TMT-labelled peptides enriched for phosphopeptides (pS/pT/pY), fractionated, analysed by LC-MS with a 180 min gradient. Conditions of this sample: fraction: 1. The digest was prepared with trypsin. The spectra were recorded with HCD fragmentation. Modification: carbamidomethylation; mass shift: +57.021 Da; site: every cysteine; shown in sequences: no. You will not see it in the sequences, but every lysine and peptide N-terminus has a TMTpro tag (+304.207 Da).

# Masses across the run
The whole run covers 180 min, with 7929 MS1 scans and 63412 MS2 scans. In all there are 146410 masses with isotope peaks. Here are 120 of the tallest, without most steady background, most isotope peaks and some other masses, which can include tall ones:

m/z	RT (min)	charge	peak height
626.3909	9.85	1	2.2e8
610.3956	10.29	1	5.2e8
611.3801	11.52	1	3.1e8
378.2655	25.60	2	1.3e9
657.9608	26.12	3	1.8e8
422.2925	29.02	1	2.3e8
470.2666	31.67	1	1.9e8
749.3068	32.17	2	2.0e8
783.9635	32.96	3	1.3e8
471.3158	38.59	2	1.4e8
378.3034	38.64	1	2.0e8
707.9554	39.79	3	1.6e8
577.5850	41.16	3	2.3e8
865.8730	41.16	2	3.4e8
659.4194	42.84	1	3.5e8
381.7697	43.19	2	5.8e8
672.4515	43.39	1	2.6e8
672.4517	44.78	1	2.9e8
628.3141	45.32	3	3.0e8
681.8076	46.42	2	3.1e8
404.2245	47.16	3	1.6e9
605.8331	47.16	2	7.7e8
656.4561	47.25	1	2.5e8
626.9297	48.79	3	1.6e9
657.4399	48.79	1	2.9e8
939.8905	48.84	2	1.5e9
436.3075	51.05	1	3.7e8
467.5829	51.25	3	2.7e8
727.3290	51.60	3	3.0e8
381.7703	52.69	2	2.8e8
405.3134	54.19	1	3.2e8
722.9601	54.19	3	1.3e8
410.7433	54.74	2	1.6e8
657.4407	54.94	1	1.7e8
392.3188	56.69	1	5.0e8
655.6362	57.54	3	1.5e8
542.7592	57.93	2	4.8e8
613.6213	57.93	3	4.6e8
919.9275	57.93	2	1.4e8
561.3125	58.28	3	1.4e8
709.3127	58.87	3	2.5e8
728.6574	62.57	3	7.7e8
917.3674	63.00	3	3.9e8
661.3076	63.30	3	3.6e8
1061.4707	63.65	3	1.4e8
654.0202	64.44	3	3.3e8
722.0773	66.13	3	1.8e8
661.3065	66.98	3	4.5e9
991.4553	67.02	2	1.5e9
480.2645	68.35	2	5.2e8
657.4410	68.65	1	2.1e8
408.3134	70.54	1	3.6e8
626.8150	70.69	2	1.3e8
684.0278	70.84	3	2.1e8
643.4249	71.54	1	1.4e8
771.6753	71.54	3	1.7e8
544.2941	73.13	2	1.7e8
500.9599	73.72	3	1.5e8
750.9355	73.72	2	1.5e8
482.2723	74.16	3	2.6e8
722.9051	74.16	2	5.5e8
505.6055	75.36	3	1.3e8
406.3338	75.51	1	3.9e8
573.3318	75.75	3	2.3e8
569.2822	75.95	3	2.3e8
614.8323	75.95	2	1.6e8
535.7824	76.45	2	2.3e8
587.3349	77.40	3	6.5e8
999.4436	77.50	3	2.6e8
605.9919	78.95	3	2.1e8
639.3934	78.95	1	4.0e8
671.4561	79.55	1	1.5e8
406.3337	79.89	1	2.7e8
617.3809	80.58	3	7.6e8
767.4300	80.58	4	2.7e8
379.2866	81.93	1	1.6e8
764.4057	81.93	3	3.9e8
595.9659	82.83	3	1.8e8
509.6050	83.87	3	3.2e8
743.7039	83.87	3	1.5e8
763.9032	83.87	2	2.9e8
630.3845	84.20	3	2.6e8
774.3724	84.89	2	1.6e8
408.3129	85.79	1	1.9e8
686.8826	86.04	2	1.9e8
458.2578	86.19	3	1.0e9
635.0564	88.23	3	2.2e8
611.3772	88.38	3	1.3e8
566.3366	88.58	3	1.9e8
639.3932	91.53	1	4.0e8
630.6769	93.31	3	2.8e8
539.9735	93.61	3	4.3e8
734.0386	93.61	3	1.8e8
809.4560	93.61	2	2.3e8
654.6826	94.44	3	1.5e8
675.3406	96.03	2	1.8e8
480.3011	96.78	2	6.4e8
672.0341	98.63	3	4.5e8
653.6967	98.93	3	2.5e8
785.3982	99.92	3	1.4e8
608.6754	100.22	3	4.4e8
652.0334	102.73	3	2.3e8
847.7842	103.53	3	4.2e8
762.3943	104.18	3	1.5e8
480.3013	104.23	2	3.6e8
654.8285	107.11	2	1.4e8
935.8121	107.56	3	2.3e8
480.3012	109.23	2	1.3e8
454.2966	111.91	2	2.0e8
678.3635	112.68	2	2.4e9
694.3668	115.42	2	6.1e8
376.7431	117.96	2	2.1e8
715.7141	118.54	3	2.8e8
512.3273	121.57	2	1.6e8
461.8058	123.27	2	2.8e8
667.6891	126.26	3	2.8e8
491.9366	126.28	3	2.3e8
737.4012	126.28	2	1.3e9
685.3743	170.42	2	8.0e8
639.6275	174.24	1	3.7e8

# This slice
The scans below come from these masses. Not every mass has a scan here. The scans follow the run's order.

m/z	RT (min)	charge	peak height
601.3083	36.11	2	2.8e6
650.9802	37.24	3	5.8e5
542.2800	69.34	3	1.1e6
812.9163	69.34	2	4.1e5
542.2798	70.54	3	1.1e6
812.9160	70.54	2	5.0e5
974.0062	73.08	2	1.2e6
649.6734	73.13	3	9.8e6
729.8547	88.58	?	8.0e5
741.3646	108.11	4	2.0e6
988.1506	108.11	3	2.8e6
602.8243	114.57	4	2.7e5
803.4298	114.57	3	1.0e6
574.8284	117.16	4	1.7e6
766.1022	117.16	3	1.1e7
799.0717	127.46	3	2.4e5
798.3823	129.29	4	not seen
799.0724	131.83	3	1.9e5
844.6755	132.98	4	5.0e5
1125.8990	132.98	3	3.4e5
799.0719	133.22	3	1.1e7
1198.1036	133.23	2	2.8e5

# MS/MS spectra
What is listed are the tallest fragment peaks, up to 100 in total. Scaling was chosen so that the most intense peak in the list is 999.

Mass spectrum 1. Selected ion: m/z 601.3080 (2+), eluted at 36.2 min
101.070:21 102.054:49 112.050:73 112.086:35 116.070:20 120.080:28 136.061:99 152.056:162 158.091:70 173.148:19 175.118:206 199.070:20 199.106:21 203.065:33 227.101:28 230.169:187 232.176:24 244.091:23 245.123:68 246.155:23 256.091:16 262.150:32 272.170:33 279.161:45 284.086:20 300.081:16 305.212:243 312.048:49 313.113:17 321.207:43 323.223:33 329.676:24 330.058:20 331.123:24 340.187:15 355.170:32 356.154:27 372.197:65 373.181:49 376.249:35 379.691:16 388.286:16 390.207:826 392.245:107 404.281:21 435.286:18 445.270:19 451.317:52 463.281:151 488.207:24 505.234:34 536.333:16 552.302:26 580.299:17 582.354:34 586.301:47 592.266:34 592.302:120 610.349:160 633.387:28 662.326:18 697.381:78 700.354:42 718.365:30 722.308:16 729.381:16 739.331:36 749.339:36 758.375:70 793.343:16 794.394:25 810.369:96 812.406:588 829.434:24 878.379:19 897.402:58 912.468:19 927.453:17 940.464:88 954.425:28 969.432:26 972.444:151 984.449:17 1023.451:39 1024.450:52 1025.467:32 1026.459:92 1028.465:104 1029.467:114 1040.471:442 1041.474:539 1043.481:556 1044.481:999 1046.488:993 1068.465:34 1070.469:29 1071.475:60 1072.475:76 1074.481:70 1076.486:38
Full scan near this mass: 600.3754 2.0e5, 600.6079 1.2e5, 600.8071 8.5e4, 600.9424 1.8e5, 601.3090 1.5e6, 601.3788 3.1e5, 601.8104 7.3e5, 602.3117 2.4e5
Match: SAFSDQSR, very high
Fragment annotation: {"175.12": "y1 +R", "262.15": "y2 +S", "390.21": "y3 +Q", "505.23": "y4 +D", "592.27": "y5 +S", "739.33": "y6 +F", "810.37": "y7 +A", "392.25": "b1 +S", "463.28": "b2 +A", "610.35": "b3 +F", "697.38": "b4 +S", "812.41": "b5 +D", "940.46": "b6 +Q", "158.09": "y1-NH3", "245.12": "y2-NH3", "372.20": "y3-H2O", "373.18": "y3-NH3", "488.21": "y4-NH3", "722.31": "y6-NH3", "793.34": "y7-NH3", "445.27": "b2-H2O", "794.39": "b5-H2O", "435.29": "a2", "582.35": "a3", "912.47": "a6", "592.30": "parent-H2O^2", "313.11": "internal SDQ-H2O", "331.12": "internal SDQ", "101.07": "imm. Q", "112.09": "imm. R-NH3", "120.08": "imm. F", "305.21": "tag ion"}

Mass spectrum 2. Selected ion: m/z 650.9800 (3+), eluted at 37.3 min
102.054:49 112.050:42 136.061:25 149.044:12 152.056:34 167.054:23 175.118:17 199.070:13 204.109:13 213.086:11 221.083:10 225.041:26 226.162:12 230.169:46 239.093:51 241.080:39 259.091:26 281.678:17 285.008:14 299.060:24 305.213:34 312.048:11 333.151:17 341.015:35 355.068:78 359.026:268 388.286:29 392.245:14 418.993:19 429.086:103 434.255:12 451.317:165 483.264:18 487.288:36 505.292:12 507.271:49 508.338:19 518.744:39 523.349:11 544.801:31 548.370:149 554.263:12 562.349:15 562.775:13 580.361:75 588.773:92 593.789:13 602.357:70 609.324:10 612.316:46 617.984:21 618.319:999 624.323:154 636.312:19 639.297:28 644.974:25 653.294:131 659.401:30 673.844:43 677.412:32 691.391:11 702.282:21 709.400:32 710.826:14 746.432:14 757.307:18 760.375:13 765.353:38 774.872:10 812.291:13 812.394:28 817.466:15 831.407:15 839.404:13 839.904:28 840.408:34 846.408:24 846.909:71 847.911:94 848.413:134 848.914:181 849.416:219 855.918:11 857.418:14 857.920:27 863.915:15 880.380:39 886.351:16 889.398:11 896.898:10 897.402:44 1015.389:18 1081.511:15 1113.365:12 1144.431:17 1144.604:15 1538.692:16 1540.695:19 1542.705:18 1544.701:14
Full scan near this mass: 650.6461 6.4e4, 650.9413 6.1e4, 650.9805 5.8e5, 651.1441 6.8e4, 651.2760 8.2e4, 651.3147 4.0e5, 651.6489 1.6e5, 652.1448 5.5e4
Match: SDEEDRAS[Phospho]EPK, very high
Fragment annotation: {"451.32": "y1 +K", "226.16": "y1^2", "548.37": "y2 +P", "677.41": "y3 +E", "593.79": "y7^2", "392.25": "b1 +S", "507.27": "b2 +D", "636.31": "b3 +E", "765.35": "b4 +E", "880.38": "b5 +D", "518.74": "b6^2 +R", "554.26": "b7^2 +A", "702.28": "b9^2 +S[Phospho]E", "659.40": "y3-H2O", "746.43": "y4-H3PO4", "817.47": "y5-H3PO4", "487.29": "y6-H3PO4^2", "544.80": "y7-H3PO4^2", "609.32": "y8-H3PO4^2", "673.84": "y9-H3PO4^2", "588.77": "b8-H3PO4^2", "653.29": "b9-H3PO4^2", "618.32": "parent-H3PO4^3", "644.97": "parent-H2O^3", "241.08": "internal EE-H2O", "259.09": "internal EE", "102.05": "imm. E", "305.21": "tag ion"}

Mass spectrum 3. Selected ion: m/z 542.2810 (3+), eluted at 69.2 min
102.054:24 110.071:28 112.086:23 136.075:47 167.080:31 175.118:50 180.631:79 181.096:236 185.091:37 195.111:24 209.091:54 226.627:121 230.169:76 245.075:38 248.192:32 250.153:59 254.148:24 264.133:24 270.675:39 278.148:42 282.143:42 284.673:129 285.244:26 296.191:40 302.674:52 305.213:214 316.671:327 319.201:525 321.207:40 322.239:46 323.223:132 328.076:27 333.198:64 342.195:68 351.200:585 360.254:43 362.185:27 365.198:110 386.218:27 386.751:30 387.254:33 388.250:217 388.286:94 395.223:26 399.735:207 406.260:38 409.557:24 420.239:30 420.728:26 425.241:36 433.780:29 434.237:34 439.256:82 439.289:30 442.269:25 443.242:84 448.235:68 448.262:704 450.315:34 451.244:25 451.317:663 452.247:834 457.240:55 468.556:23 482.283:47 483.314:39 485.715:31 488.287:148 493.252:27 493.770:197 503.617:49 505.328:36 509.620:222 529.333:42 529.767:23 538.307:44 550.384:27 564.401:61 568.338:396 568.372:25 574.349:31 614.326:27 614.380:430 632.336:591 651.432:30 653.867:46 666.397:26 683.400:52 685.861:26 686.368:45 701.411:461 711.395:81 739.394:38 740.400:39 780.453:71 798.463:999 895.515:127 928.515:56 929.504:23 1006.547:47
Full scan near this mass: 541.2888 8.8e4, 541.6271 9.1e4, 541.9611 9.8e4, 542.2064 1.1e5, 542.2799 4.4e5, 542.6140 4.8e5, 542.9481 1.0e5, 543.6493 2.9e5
Match: M[Oxidation]PT[Phospho]PPSYK, very high
Fragment annotation: {"451.32": "y1 +K", "614.38": "y2 +Y", "701.41": "y3 +S", "798.46": "y4 +P", "399.74": "y4^2", "895.52": "y5 +P", "448.26": "y5^2", "452.25": "b1 +M[Oxidation]", "683.40": "y3-H2O", "780.45": "y4-H2O", "439.26": "y5-H2O^2", "529.77": "y6-H2O^2", "538.31": "y7-H3PO4^2", "632.34": "b3-H3PO4", "509.62": "parent-H3PO4^3", "167.08": "internal PS-H2O", "185.09": "internal PS", "195.11": "internal PP", "264.13": "internal PPS-H2O", "282.14": "internal PPS", "136.08": "imm. Y", "305.21": "tag ion"}

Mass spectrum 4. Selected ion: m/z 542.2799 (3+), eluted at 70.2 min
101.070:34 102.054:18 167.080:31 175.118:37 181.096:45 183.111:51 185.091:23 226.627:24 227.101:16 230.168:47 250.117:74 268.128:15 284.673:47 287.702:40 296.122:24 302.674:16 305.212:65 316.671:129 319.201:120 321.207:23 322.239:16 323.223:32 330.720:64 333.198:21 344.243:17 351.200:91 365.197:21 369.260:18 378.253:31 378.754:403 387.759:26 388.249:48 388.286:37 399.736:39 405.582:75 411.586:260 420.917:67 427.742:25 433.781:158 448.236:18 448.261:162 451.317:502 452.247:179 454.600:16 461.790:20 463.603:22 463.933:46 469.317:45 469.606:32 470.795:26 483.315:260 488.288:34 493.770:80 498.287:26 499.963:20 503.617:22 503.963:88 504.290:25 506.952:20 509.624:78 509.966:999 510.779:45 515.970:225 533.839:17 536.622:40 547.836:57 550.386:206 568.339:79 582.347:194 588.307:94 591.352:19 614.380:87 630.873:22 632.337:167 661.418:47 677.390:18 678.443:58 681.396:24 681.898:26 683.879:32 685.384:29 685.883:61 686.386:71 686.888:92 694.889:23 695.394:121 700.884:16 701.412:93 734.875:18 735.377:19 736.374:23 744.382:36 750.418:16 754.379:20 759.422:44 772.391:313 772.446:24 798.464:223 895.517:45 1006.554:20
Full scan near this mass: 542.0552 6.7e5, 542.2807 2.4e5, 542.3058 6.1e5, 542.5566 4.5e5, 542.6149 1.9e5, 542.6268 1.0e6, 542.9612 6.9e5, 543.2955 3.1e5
Same precursor as scan 3. Recurring here: scan 3's b1, y1, y2, y3, y4, y4^2, y5 and y5^2.
Match: M[Oxidation]PT[Phospho]PPSYK, very high
Fragment annotation: {"451.32": "y1 +K", "614.38": "y2 +Y", "701.41": "y3 +S", "798.46": "y4 +P", "399.74": "y4^2", "895.52": "y5 +P", "448.26": "y5^2", "452.25": "b1 +M[Oxidation]", "632.34": "b3-H3PO4", "509.62": "parent-H3PO4^3", "305.21": "tag ion"}

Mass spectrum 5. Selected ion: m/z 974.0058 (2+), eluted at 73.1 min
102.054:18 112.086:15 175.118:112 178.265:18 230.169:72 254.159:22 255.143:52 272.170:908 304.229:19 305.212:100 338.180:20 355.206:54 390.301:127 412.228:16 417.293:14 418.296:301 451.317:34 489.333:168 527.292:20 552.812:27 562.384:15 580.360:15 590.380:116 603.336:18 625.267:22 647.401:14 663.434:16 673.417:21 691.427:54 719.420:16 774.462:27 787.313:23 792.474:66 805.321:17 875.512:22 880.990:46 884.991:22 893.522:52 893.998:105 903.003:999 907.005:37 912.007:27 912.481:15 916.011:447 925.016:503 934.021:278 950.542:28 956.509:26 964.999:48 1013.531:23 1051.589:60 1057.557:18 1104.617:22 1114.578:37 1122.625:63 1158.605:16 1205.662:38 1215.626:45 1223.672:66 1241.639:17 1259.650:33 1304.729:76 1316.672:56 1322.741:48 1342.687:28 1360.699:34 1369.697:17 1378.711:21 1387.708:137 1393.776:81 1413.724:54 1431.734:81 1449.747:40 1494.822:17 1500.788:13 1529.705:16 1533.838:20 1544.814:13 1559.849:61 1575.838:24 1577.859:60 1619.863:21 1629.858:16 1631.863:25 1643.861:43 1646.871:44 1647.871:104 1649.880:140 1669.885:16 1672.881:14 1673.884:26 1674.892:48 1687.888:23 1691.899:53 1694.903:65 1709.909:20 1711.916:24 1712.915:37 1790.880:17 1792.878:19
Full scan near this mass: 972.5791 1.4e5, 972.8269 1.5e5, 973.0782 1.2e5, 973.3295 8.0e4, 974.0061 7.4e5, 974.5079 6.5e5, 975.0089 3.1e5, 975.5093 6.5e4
Match: IATTTTGTATVATT[Phospho]PR, very high
Fragment annotation: {"175.12": "y1 +R", "272.17": "y2 +P", "625.27": "y5 +ATT[Phospho]", "1529.71": "y15", "418.30": "b1 +I", "489.33": "b2 +A", "590.38": "b3 +T", "691.43": "b4 +T", "792.47": "b5 +T", "893.52": "b6 +T", "950.54": "b7 +G", "1051.59": "b8 +T", "1122.63": "b9 +A", "1223.67": "b10 +T", "1322.74": "b11 +V", "1393.78": "b12 +A", "1494.82": "b13 +T", "254.16": "y2-H2O", "255.14": "y2-NH3", "355.21": "y3-H3PO4", "527.29": "y5-H3PO4", "956.51": "y10-H3PO4", "1057.56": "y11-H3PO4", "1158.61": "y12-H3PO4", "1259.65": "y13-H3PO4", "1360.70": "y14-H3PO4", "1431.73": "y15-H3PO4", "673.42": "b4-H2O", "774.46": "b5-H2O", "875.51": "b6-H2O", "1104.62": "b9-H2O", "1205.66": "b10-H2O", "1304.73": "b11-H2O", "1577.86": "b14-H3PO4", "390.30": "a1", "562.38": "a3", "663.43": "a4", "925.02": "parent-H3PO4^2", "965.00": "parent-H2O^2", "112.09": "imm. R-NH3", "305.21": "tag ion"}

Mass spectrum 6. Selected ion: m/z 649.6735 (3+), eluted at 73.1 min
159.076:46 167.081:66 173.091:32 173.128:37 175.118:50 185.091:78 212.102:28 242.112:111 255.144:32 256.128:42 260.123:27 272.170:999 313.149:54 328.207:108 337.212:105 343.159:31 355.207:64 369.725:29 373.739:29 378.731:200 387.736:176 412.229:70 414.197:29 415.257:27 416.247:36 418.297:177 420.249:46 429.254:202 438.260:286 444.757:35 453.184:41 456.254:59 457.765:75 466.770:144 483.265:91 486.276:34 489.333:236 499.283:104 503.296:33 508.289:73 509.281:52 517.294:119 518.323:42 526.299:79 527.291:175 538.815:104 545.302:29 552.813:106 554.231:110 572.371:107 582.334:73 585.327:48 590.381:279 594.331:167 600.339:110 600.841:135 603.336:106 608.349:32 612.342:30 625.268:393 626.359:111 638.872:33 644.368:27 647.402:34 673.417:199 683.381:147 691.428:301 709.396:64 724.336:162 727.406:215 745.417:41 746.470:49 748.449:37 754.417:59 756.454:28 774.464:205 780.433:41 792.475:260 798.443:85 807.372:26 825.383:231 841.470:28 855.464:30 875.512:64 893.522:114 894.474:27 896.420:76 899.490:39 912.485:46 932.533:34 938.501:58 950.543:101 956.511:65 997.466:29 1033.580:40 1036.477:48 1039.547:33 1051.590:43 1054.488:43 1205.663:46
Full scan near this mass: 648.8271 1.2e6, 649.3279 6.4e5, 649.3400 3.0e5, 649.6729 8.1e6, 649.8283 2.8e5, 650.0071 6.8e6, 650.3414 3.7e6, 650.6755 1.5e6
The same neutral mass as scan 5, in a different charge state and at about the same time. Recurring here: scan 5's b4, b5, b6, b7, b8, y1, y2 and y5.
Match: IATTTTGTATVATT[Phospho]PR, very high
Fragment annotation: {"175.12": "y1 +R", "272.17": "y2 +P", "453.18": "y3 +T[Phospho]", "554.23": "y4 +T", "625.27": "y5 +A", "724.34": "y6 +V", "825.38": "y7 +T", "896.42": "y8 +A", "997.47": "y9 +T", "1054.49": "y10 +G", "418.30": "b1 +I", "489.33": "b2 +A", "590.38": "b3 +T", "691.43": "b4 +T", "792.48": "b5 +T", "893.52": "b6 +T", "950.54": "b7 +G", "1051.59": "b8 +T", "255.14": "y2-NH3", "355.21": "y3-H3PO4", "456.25": "y4-H3PO4", "527.29": "y5-H3PO4", "626.36": "y6-H3PO4", "727.41": "y7-H3PO4", "807.37": "y7-H2O", "798.44": "y8-H3PO4", "899.49": "y9-H3PO4", "956.51": "y10-H3PO4", "1036.48": "y10-H2O", "572.37": "b3-H2O", "673.42": "b4-H2O", "774.46": "b5-H2O", "875.51": "b6-H2O", "932.53": "b7-H2O", "1033.58": "b8-H2O", "1205.66": "b10-H2O", "159.08": "internal TG", "173.09": "internal AT", "242.11": "internal TTG-H2O", "260.12": "internal TTG"}

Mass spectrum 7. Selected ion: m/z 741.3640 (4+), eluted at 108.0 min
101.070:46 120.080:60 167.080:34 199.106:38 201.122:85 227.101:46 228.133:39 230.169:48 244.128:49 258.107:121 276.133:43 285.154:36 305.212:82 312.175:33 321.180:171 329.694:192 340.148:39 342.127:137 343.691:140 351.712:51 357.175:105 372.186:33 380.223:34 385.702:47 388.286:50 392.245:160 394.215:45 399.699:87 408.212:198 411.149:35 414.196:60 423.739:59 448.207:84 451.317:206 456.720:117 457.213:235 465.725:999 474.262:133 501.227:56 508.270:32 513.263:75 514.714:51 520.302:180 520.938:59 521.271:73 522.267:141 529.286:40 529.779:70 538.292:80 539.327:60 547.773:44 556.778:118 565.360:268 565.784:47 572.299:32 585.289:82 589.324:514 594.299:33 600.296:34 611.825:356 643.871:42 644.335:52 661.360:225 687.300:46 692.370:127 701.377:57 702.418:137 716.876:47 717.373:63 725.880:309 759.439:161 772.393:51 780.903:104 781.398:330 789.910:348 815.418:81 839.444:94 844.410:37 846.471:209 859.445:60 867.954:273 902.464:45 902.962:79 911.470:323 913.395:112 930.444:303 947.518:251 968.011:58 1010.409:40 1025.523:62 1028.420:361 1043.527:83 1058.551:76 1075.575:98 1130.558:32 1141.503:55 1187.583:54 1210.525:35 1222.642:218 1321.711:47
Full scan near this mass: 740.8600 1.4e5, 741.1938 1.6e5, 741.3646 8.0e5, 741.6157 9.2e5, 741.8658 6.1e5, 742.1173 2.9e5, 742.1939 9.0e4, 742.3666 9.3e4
Match: SQS[Phospho]PEDLSGVQEVFQTSGHNK, very high
Fragment annotation: {"451.32": "y1 +K", "565.36": "y2 +N", "702.42": "y3 +H", "351.71": "y3^2", "759.44": "y4 +G", "380.22": "y4^2", "846.47": "y5 +S", "423.74": "y5^2", "947.52": "y6 +T", "474.26": "y6^2", "1075.58": "y7 +Q", "538.29": "y7^2", "1222.64": "y8 +F", "611.83": "y8^2", "1321.71": "y9 +V", "661.36": "y9^2", "725.88": "y10^2 +E", "789.91": "y11^2 +Q", "839.44": "y12^2 +V", "867.95": "y13^2 +G", "911.47": "y14^2 +S", "968.01": "y15^2 +L", "1025.52": "y16^2 +D", "392.25": "b1 +S", "520.30": "b2 +Q", "687.30": "b3 +S[Phospho]", "913.40": "b5 +PE", "1028.42": "b6 +D", "1141.50": "b7 +L", "1058.55": "y7-NH3", "529.29": "y7-H2O^2", "529.78": "y7-NH3^2", "717.37": "y10-NH3^2", "780.90": "y11-H2O^2", "781.40": "y11-NH3^2", "859.45": "y13-NH3^2", "902.46": "y14-H2O^2", "902.96": "y14-NH3^2", "589.32": "b3-H3PO4", "815.42": "b5-H3PO4", "930.44": "b6-H3PO4", "1010.41": "b6-H2O", "1043.53": "b7-H3PO4", "1130.56": "b8-H3PO4", "1210.53": "b8-H2O", "1187.58": "b9-H3PO4", "199.11": "internal PE-CO", "201.12": "internal LS", "227.10": "internal PE", "228.13": "internal VQ", "244.13": "internal SGV", "258.11": "internal QE", "276.13": "internal FQ", "285.15": "internal GVQ", "342.13": "internal PED", "357.18": "internal VQE", "372.19": "internal SGVQ", "414.20": "internal GVQE", "101.07": "imm. Q", "120.08": "imm. F", "305.21": "tag ion"}

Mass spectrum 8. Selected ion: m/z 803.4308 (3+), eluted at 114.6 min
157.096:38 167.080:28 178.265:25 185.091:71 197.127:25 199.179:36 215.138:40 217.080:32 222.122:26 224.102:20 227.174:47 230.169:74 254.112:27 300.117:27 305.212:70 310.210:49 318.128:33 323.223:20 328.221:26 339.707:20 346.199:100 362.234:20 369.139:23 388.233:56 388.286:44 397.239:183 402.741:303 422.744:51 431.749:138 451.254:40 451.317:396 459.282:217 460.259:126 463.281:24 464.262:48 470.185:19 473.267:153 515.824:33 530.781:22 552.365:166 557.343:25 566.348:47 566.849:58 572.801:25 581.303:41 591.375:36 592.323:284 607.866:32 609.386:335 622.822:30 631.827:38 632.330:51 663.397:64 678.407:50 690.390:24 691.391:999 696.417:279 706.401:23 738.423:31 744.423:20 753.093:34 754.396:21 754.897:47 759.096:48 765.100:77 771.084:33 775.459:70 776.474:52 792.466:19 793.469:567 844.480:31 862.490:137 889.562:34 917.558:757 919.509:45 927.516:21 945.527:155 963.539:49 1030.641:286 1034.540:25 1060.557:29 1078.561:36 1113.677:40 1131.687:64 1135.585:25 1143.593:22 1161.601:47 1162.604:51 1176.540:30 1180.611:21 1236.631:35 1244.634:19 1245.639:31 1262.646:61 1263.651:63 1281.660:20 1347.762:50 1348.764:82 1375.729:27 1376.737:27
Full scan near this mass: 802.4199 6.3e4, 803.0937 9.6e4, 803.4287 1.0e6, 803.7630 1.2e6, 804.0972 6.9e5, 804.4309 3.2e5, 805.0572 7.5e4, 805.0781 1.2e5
Match: GTEVIIITTDTS[Phospho]PSGTK, very high
Fragment annotation: {"451.32": "y1 +K", "552.37": "y2 +T", "609.39": "y3 +G", "696.42": "y4 +S", "793.47": "y5 +P", "397.24": "y5^2", "1176.54": "y8 +DTS[Phospho]", "362.23": "b1 +G", "463.28": "b2 +T", "592.32": "b3 +E", "691.39": "b4 +V", "917.56": "b6 +II", "1030.64": "b7 +I", "1131.69": "b8 +T", "1347.76": "b10 +TD", "591.38": "y3-H2O", "678.41": "y4-H2O", "339.71": "y4-H2O^2", "775.46": "y5-H2O", "388.23": "y5-H2O^2", "862.49": "y6-H3PO4", "431.75": "y6-H3PO4^2", "963.54": "y7-H3PO4", "1078.56": "y8-H3PO4", "1113.68": "b8-H2O", "663.40": "a4", "889.56": "a6", "157.10": "internal PS-CO", "167.08": "internal PS-H2O", "185.09": "internal PS", "197.13": "internal IT-H2O", "199.18": "internal II-CO", "215.14": "internal IT", "217.08": "internal TD", "227.17": "internal II", "300.12": "internal TTD-H2O", "310.21": "internal IIT-H2O", "318.13": "internal TTD", "328.22": "internal IIT", "305.21": "tag ion", "1348.76": "b10 13C"}

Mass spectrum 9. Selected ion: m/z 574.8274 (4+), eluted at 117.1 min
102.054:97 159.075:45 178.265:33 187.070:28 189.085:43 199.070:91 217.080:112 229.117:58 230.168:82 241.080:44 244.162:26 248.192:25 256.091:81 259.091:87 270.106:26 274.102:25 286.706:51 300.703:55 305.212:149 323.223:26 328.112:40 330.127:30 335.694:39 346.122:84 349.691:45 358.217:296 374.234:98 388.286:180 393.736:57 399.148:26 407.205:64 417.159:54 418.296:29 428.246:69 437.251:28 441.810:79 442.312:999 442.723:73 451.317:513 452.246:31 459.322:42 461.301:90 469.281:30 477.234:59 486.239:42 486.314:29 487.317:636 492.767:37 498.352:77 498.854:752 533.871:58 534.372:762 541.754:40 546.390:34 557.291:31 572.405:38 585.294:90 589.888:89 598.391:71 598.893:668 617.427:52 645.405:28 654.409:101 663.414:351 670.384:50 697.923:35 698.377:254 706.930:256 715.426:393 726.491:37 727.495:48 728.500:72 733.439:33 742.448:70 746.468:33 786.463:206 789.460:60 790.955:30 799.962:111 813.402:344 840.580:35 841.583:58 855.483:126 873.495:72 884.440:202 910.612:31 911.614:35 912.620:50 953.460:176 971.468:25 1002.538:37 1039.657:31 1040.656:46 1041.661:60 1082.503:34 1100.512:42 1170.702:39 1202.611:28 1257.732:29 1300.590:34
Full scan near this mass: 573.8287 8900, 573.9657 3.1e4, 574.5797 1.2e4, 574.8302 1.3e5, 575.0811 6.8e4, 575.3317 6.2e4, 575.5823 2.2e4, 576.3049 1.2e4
Match: S[Phospho]LLDASEEAIKK, very high
Fragment annotation: {"451.32": "y1 +K", "442.31": "y2^2 +K", "498.85": "y3^2 +I", "534.37": "y4^2 +A", "598.89": "y5^2 +E", "663.41": "y6^2 +E", "706.93": "y7^2 +S", "742.45": "y8^2 +A", "799.96": "y9^2 +D", "585.29": "b2 +S[Phospho]L", "698.38": "b3 +L", "813.40": "b4 +D", "884.44": "b5 +A", "971.47": "b6 +S", "1100.51": "b7 +E", "1300.59": "b9 +EA", "589.89": "y5-H2O^2", "654.41": "y6-H2O^2", "697.92": "y7-H2O^2", "733.44": "y8-H2O^2", "790.96": "y9-H2O^2", "487.32": "b2-H3PO4", "715.43": "b4-H3PO4", "786.46": "b5-H3PO4", "873.50": "b6-H3PO4", "953.46": "b6-H2O", "1002.54": "b7-H3PO4", "1082.50": "b7-H2O", "1202.61": "b9-H3PO4", "670.38": "a3", "159.08": "internal AS", "187.07": "internal DA", "189.09": "internal SE-CO", "199.07": "internal SE-H2O", "217.08": "internal SE", "229.12": "internal LD", "241.08": "internal EE-H2O", "256.09": "internal DAS-H2O", "259.09": "internal EE", "274.10": "internal DAS", "328.11": "internal SEE-H2O", "330.13": "internal EEA", "346.12": "internal SEE", "417.16": "internal ASEE", "546.39": "internal IK", "617.43": "internal AIK", "746.47": "internal EAIK", "102.05": "imm. E", "305.21": "tag ion"}

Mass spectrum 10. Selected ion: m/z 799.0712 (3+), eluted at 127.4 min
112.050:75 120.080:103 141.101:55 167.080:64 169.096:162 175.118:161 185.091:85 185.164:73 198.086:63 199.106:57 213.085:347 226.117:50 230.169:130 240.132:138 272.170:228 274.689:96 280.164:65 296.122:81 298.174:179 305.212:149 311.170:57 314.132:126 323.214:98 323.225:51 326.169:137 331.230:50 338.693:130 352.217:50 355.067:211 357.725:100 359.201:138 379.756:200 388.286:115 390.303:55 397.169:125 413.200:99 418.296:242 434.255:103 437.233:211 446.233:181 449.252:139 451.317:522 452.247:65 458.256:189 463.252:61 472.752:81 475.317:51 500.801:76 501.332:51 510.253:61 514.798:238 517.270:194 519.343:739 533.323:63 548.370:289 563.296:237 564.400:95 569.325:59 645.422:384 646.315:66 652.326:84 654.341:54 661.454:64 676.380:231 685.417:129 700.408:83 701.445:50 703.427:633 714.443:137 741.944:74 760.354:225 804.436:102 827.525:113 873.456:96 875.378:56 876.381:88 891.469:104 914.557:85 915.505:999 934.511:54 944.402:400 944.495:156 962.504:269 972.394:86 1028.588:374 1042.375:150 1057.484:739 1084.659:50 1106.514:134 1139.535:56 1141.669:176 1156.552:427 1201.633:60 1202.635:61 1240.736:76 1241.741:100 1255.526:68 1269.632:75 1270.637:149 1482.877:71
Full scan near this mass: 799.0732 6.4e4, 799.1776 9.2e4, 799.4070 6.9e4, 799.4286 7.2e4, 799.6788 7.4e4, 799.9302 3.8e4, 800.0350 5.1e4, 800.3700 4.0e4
Match: LTPSPDIIVLS[Phospho]DNEASSPR, very high
Fragment annotation: {"175.12": "y1 +R", "272.17": "y2 +P", "359.20": "y3 +S", "446.23": "y4 +S", "517.27": "y5 +A", "646.32": "y6 +E", "760.35": "y7 +N", "875.38": "y8 +D", "1042.38": "y9 +S[Phospho]", "418.30": "b1 +L", "519.34": "b2 +T", "703.43": "b4 +PS", "915.51": "b6 +PD", "1028.59": "b7 +I", "1141.67": "b8 +I", "1240.74": "b9 +V", "944.40": "y9-H3PO4", "1057.48": "y10-H3PO4", "1156.55": "y11-H3PO4", "1269.63": "y12-H3PO4", "501.33": "b2-H2O", "685.42": "b4-H2O", "390.30": "a1", "167.08": "internal PS-H2O", "185.09": "internal PS", "199.11": "internal TP", "213.09": "internal PD", "326.17": "internal PDI", "397.17": "internal PSPD", "413.20": "internal SPDI", "510.25": "internal PSPDI", "305.21": "tag ion", "1241.74": "b9 13C"}

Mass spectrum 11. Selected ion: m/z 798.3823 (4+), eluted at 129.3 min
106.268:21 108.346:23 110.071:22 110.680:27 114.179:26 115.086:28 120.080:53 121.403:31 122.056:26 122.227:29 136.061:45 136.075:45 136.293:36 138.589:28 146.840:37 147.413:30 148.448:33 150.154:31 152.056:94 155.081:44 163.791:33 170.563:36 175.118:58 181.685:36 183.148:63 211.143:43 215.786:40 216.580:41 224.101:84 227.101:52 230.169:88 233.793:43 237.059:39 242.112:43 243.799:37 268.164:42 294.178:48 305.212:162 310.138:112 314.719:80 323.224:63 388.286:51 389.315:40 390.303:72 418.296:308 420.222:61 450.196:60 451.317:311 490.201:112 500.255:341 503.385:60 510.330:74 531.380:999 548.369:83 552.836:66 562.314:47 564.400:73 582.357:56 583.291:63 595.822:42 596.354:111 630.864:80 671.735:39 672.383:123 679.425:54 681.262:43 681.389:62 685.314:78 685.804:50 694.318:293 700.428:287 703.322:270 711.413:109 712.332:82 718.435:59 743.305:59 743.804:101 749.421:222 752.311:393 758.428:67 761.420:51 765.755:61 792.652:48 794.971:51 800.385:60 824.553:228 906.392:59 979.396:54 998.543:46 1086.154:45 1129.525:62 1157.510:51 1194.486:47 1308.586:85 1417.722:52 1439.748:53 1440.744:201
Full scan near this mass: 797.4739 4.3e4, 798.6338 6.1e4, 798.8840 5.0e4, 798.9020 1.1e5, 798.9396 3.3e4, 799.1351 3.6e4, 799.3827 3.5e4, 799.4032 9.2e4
Match: LIPPVGS[Phospho]PGSSTPLPPDGTGPNST[Phospho]PNNR, moderate
Fragment annotation: {"175.12": "y1 +R", "500.26": "y4 +PNN", "681.26": "y5 +T[Phospho]", "979.40": "y8 +PNS", "490.20": "y8^2", "1194.49": "y11 +GTG", "752.31": "y14^2 +PPD", "418.30": "b1 +L", "531.38": "b2 +I", "824.55": "b5 +PPV", "583.29": "y5-H3PO4", "1308.59": "y13-H3PO4", "703.32": "y14-H3PO4^2", "743.31": "y14-H2O^2", "743.80": "y14-NH3^2", "390.30": "a1", "503.39": "a2", "224.10": "internal PGS-H2O", "242.11": "internal PGS", "294.18": "internal PPV", "310.14": "internal PPD", "305.21": "tag ion"}

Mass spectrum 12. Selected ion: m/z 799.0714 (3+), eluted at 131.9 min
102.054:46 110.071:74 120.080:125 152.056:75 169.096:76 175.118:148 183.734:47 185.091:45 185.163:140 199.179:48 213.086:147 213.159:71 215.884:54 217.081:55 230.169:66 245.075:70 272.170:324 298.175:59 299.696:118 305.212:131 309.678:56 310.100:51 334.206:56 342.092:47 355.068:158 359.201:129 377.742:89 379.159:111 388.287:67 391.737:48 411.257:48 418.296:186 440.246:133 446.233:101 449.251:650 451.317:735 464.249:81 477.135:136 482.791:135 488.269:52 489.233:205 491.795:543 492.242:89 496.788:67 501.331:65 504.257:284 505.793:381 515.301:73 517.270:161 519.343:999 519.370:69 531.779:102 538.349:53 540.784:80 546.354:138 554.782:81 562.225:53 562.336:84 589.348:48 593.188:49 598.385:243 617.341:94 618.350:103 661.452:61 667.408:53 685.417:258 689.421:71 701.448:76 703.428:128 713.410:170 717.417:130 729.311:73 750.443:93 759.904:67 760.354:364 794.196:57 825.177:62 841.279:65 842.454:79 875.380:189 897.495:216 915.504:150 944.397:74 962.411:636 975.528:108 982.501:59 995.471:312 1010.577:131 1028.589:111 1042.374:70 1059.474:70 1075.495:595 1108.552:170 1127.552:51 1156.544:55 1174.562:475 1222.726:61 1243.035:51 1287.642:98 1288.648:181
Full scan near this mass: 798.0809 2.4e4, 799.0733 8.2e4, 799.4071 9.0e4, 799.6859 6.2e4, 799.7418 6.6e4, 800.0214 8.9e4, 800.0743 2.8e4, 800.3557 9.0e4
Same precursor as scan 10, but 4 min later. A modification may sit on another residue here, which would move the fragments between the two sites. Recurring here: that scan's b2, y1, y2, y3, y4, y5, y7 and y8.
Match: LTPS[Phospho]PDIIVLSDNEASSPR, high
Fragment annotation: {"175.12": "y1 +R", "272.17": "y2 +P", "359.20": "y3 +S", "446.23": "y4 +S", "517.27": "y5 +A", "760.35": "y7 +NE", "875.38": "y8 +D", "962.41": "y9 +S", "1075.50": "y10 +L", "1174.56": "y11 +V", "1287.64": "y12 +I", "418.30": "b1 +L", "519.34": "b2 +T", "995.47": "b6", "1108.55": "b7 +I", "944.40": "y9-H2O", "1156.54": "y11-H2O", "501.33": "b2-H2O", "598.39": "b3-H2O", "685.42": "b4-H3PO4", "897.50": "b6-H3PO4", "1010.58": "b7-H3PO4", "1222.73": "b9-H3PO4", "185.09": "internal SP", "185.16": "internal IV-CO", "213.09": "internal PD", "213.16": "internal IV", "477.14": "internal PS[Phospho]PD", "102.05": "imm. E", "305.21": "tag ion"}

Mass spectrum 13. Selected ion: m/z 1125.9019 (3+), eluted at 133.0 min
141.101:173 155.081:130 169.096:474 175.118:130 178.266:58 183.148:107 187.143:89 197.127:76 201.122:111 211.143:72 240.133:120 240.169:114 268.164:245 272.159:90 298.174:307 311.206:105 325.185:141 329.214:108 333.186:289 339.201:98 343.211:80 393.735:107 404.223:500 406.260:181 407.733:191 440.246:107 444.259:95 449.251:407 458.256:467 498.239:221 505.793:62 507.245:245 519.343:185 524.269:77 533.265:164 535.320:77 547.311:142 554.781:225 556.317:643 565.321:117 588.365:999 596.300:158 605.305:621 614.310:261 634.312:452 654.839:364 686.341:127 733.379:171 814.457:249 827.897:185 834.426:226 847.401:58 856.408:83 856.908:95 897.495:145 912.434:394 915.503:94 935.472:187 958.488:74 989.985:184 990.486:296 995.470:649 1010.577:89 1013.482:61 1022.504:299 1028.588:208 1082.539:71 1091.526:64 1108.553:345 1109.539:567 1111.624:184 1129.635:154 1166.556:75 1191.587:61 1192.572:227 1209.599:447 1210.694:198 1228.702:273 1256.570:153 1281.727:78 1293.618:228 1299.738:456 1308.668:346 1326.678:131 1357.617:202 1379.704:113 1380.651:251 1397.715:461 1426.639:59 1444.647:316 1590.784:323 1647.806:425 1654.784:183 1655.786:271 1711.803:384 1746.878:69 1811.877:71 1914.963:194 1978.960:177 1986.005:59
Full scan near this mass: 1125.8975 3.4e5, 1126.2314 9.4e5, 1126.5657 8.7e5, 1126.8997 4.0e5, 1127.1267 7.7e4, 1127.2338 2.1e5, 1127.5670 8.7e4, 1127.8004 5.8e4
Match: TLS[Phospho]PETITVAPAVGPLSTM[Oxidation]SSTTVTEAGTR, very high
Fragment annotation: {"175.12": "y1 +R", "333.19": "y3 +GT", "404.22": "y4 +A", "533.27": "y5 +E", "634.31": "y6 +T", "733.38": "y7 +V", "834.43": "y8 +T", "935.47": "y9 +T", "1022.50": "y10 +S", "1109.54": "y11 +S", "1256.57": "y12 +M[Oxidation]", "1357.62": "y13 +T", "1444.65": "y14 +S", "1654.78": "y16 +PL", "827.90": "y16^2", "1711.80": "y17 +G", "856.41": "y17^2", "1978.96": "y20 +PAV", "989.99": "y20^2", "406.26": "b1 +T", "519.34": "b2 +L", "686.34": "b3 +S[Phospho]", "912.43": "b5 +PE", "1013.48": "b6 +T", "1326.68": "b9 +ITV", "1397.72": "b10 +A", "1091.53": "y11-H2O", "1192.57": "y12-CH4SO", "1293.62": "y13-CH4SO", "1380.65": "y14-CH4SO", "1426.64": "y14-H2O", "1590.78": "y16-CH4SO", "1647.81": "y17-CH4SO", "847.40": "y17-H2O^2", "1746.88": "y18-CH4SO", "1914.96": "y20-CH4SO", "1986.01": "y21-CH4SO", "588.37": "b3-H3PO4", "814.46": "b5-H3PO4", "915.50": "b6-H3PO4", "995.47": "b6-H2O", "1028.59": "b7-H3PO4", "1108.55": "b7-H2O", "1129.64": "b8-H3PO4", "1209.60": "b8-H2O", "1228.70": "b9-H3PO4", "1308.67": "b9-H2O", "1299.74": "b10-H3PO4", "1379.70": "b10-H2O", "141.10": "internal AP-CO", "155.08": "internal GP", "169.10": "internal AP", "183.15": "internal PL-CO", "201.12": "internal TV", "211.14": "internal PL", "240.13": "internal APA", "268.16": "internal VAP", "272.16": "internal TVA", "298.17": "internal PLS", "325.19": "internal PAVG", "339.20": "internal VAPA", "535.32": "internal PAVGPL", "856.91": "y17^2 13C", "990.49": "y20^2 13C", "1655.79": "y16 13C"}

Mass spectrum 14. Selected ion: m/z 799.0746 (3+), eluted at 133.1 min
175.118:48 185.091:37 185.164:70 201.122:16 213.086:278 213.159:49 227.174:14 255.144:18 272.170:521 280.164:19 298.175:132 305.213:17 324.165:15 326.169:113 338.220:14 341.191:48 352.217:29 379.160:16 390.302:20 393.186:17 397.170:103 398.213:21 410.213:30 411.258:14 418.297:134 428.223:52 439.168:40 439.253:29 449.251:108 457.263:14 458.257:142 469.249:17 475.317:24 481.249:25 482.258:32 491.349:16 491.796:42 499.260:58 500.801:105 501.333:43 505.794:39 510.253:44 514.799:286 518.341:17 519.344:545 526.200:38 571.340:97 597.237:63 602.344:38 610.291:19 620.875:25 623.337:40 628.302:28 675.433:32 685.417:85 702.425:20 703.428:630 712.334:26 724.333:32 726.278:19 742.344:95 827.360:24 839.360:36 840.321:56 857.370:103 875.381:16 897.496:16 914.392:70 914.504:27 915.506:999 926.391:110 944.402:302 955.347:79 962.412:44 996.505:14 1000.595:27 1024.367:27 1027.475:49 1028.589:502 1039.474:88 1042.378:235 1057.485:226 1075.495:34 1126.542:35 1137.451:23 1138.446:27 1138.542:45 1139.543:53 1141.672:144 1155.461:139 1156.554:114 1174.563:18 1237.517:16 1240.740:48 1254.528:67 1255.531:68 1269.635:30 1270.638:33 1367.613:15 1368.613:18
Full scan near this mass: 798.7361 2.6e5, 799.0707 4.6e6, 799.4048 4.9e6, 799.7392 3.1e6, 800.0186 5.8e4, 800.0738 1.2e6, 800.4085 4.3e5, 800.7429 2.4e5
Same precursor as scan 12. A modification may sit on another residue here, which would move the fragments between the two sites. Shared peaks include scan 12's b1, b2, y1 and y2.
Match: LTPSPDIIVLSDNEASS[Phospho]PR, very high
Fragment annotation: {"175.12": "y1 +R", "272.17": "y2 +P", "439.17": "y3 +S[Phospho]", "526.20": "y4 +S", "597.24": "y5 +A", "726.28": "y6 +E", "840.32": "y7 +N", "955.35": "y8 +D", "1042.38": "y9 +S", "1155.46": "y10 +L", "1254.53": "y11 +V", "1367.61": "y12 +I", "418.30": "b1 +L", "519.34": "b2 +T", "703.43": "b4 +PS", "915.51": "b6 +PD", "1028.59": "b7 +I", "1141.67": "b8 +I", "1240.74": "b9 +V", "255.14": "y2-NH3", "341.19": "y3-H3PO4", "428.22": "y4-H3PO4", "499.26": "y5-H3PO4", "628.30": "y6-H3PO4", "742.34": "y7-H3PO4", "857.37": "y8-H3PO4", "944.40": "y9-H3PO4", "1024.37": "y9-H2O", "1057.49": "y10-H3PO4", "1137.45": "y10-H2O", "1156.55": "y11-H3PO4", "1269.64": "y12-H3PO4", "501.33": "b2-H2O", "685.42": "b4-H2O", "897.50": "b6-H2O", "390.30": "a1", "491.35": "a2", "675.43": "a4", "1000.60": "a7", "185.09": "internal PS", "185.16": "internal IV-CO", "201.12": "internal LS", "213.09": "internal PD", "213.16": "internal IV", "227.17": "internal II", "326.17": "internal PDI", "397.17": "internal PSPD", "439.25": "internal PDII", "510.25": "internal PSPDI", "623.34": "internal PSPDII", "305.21": "tag ion", "1138.45": "y10-H2O 13C", "1255.53": "y11 13C", "1270.64": "y12-H3PO4 13C", "1368.61": "y12 13C"}

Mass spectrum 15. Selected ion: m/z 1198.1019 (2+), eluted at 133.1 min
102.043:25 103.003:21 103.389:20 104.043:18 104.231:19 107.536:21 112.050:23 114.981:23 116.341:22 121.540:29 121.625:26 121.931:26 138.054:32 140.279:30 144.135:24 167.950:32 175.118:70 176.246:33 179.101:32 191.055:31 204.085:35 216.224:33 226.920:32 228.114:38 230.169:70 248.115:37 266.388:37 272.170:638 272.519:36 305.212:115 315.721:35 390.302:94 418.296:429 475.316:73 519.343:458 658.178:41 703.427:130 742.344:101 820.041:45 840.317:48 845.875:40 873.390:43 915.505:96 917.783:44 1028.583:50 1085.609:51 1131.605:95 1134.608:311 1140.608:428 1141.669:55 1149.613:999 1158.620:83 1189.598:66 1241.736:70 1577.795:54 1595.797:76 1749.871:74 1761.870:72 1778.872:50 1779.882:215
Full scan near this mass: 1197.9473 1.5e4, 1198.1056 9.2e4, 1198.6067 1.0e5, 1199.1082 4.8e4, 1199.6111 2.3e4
The same neutral mass as scan 10, in a different charge state, but 6 min later. A modification may sit on another residue here, which would move the fragments between the two sites. Recurring here: scan 10's b1, b2, b4, b6, b7, b8, y1 and y2.
Match: LTPSPDIIVLSDNEASS[Phospho]PR, high
Fragment annotation: {"175.12": "y1 +R", "272.17": "y2 +P", "840.32": "y7", "418.30": "b1 +L", "519.34": "b2 +T", "703.43": "b4 +PS", "915.51": "b6 +PD", "1028.58": "b7 +I", "1141.67": "b8 +I", "742.34": "y7-H3PO4", "1778.87": "y17-H3PO4", "390.30": "a1", "305.21": "tag ion"}

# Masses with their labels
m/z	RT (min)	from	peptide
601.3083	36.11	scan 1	SAFSDQSR
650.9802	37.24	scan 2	SDEEDRAS[Phospho]EPK
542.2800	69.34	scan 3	M[Oxidation]PT[Phospho]PPSYK
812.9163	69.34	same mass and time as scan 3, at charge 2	M[Oxidation]PT[Phospho]PPSYK
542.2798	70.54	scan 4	M[Oxidation]PT[Phospho]PPSYK
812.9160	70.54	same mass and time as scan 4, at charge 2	M[Oxidation]PT[Phospho]PPSYK
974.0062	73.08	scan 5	IATTTTGTATVATT[Phospho]PR
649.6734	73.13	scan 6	IATTTTGTATVATT[Phospho]PR
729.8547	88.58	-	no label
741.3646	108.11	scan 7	SQS[Phospho]PEDLSGVQEVFQTSGHNK
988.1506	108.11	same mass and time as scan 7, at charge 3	SQS[Phospho]PEDLSGVQEVFQTSGHNK
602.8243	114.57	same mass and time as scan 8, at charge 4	GTEVIIITTDTS[Phospho]PSGTK
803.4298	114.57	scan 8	GTEVIIITTDTS[Phospho]PSGTK
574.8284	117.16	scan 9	S[Phospho]LLDASEEAIKK
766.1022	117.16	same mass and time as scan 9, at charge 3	S[Phospho]LLDASEEAIKK
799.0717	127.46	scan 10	LTPSPDIIVLS[Phospho]DNEASSPR
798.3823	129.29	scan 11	LIPPVGS[Phospho]PGSSTPLPPDGTGPNST[Phospho]PNNR (uncertain)
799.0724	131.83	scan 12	LTPS[Phospho]PDIIVLSDNEASSPR
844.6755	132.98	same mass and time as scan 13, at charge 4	TLS[Phospho]PETITVAPAVGPLSTM[Oxidation]SSTTVTEAGTR
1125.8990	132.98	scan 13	TLS[Phospho]PETITVAPAVGPLSTM[Oxidation]SSTTVTEAGTR
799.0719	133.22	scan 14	LTPSPDIIVLSDNEASS[Phospho]PR
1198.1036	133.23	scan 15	LTPSPDIIVLSDNEASS[Phospho]PR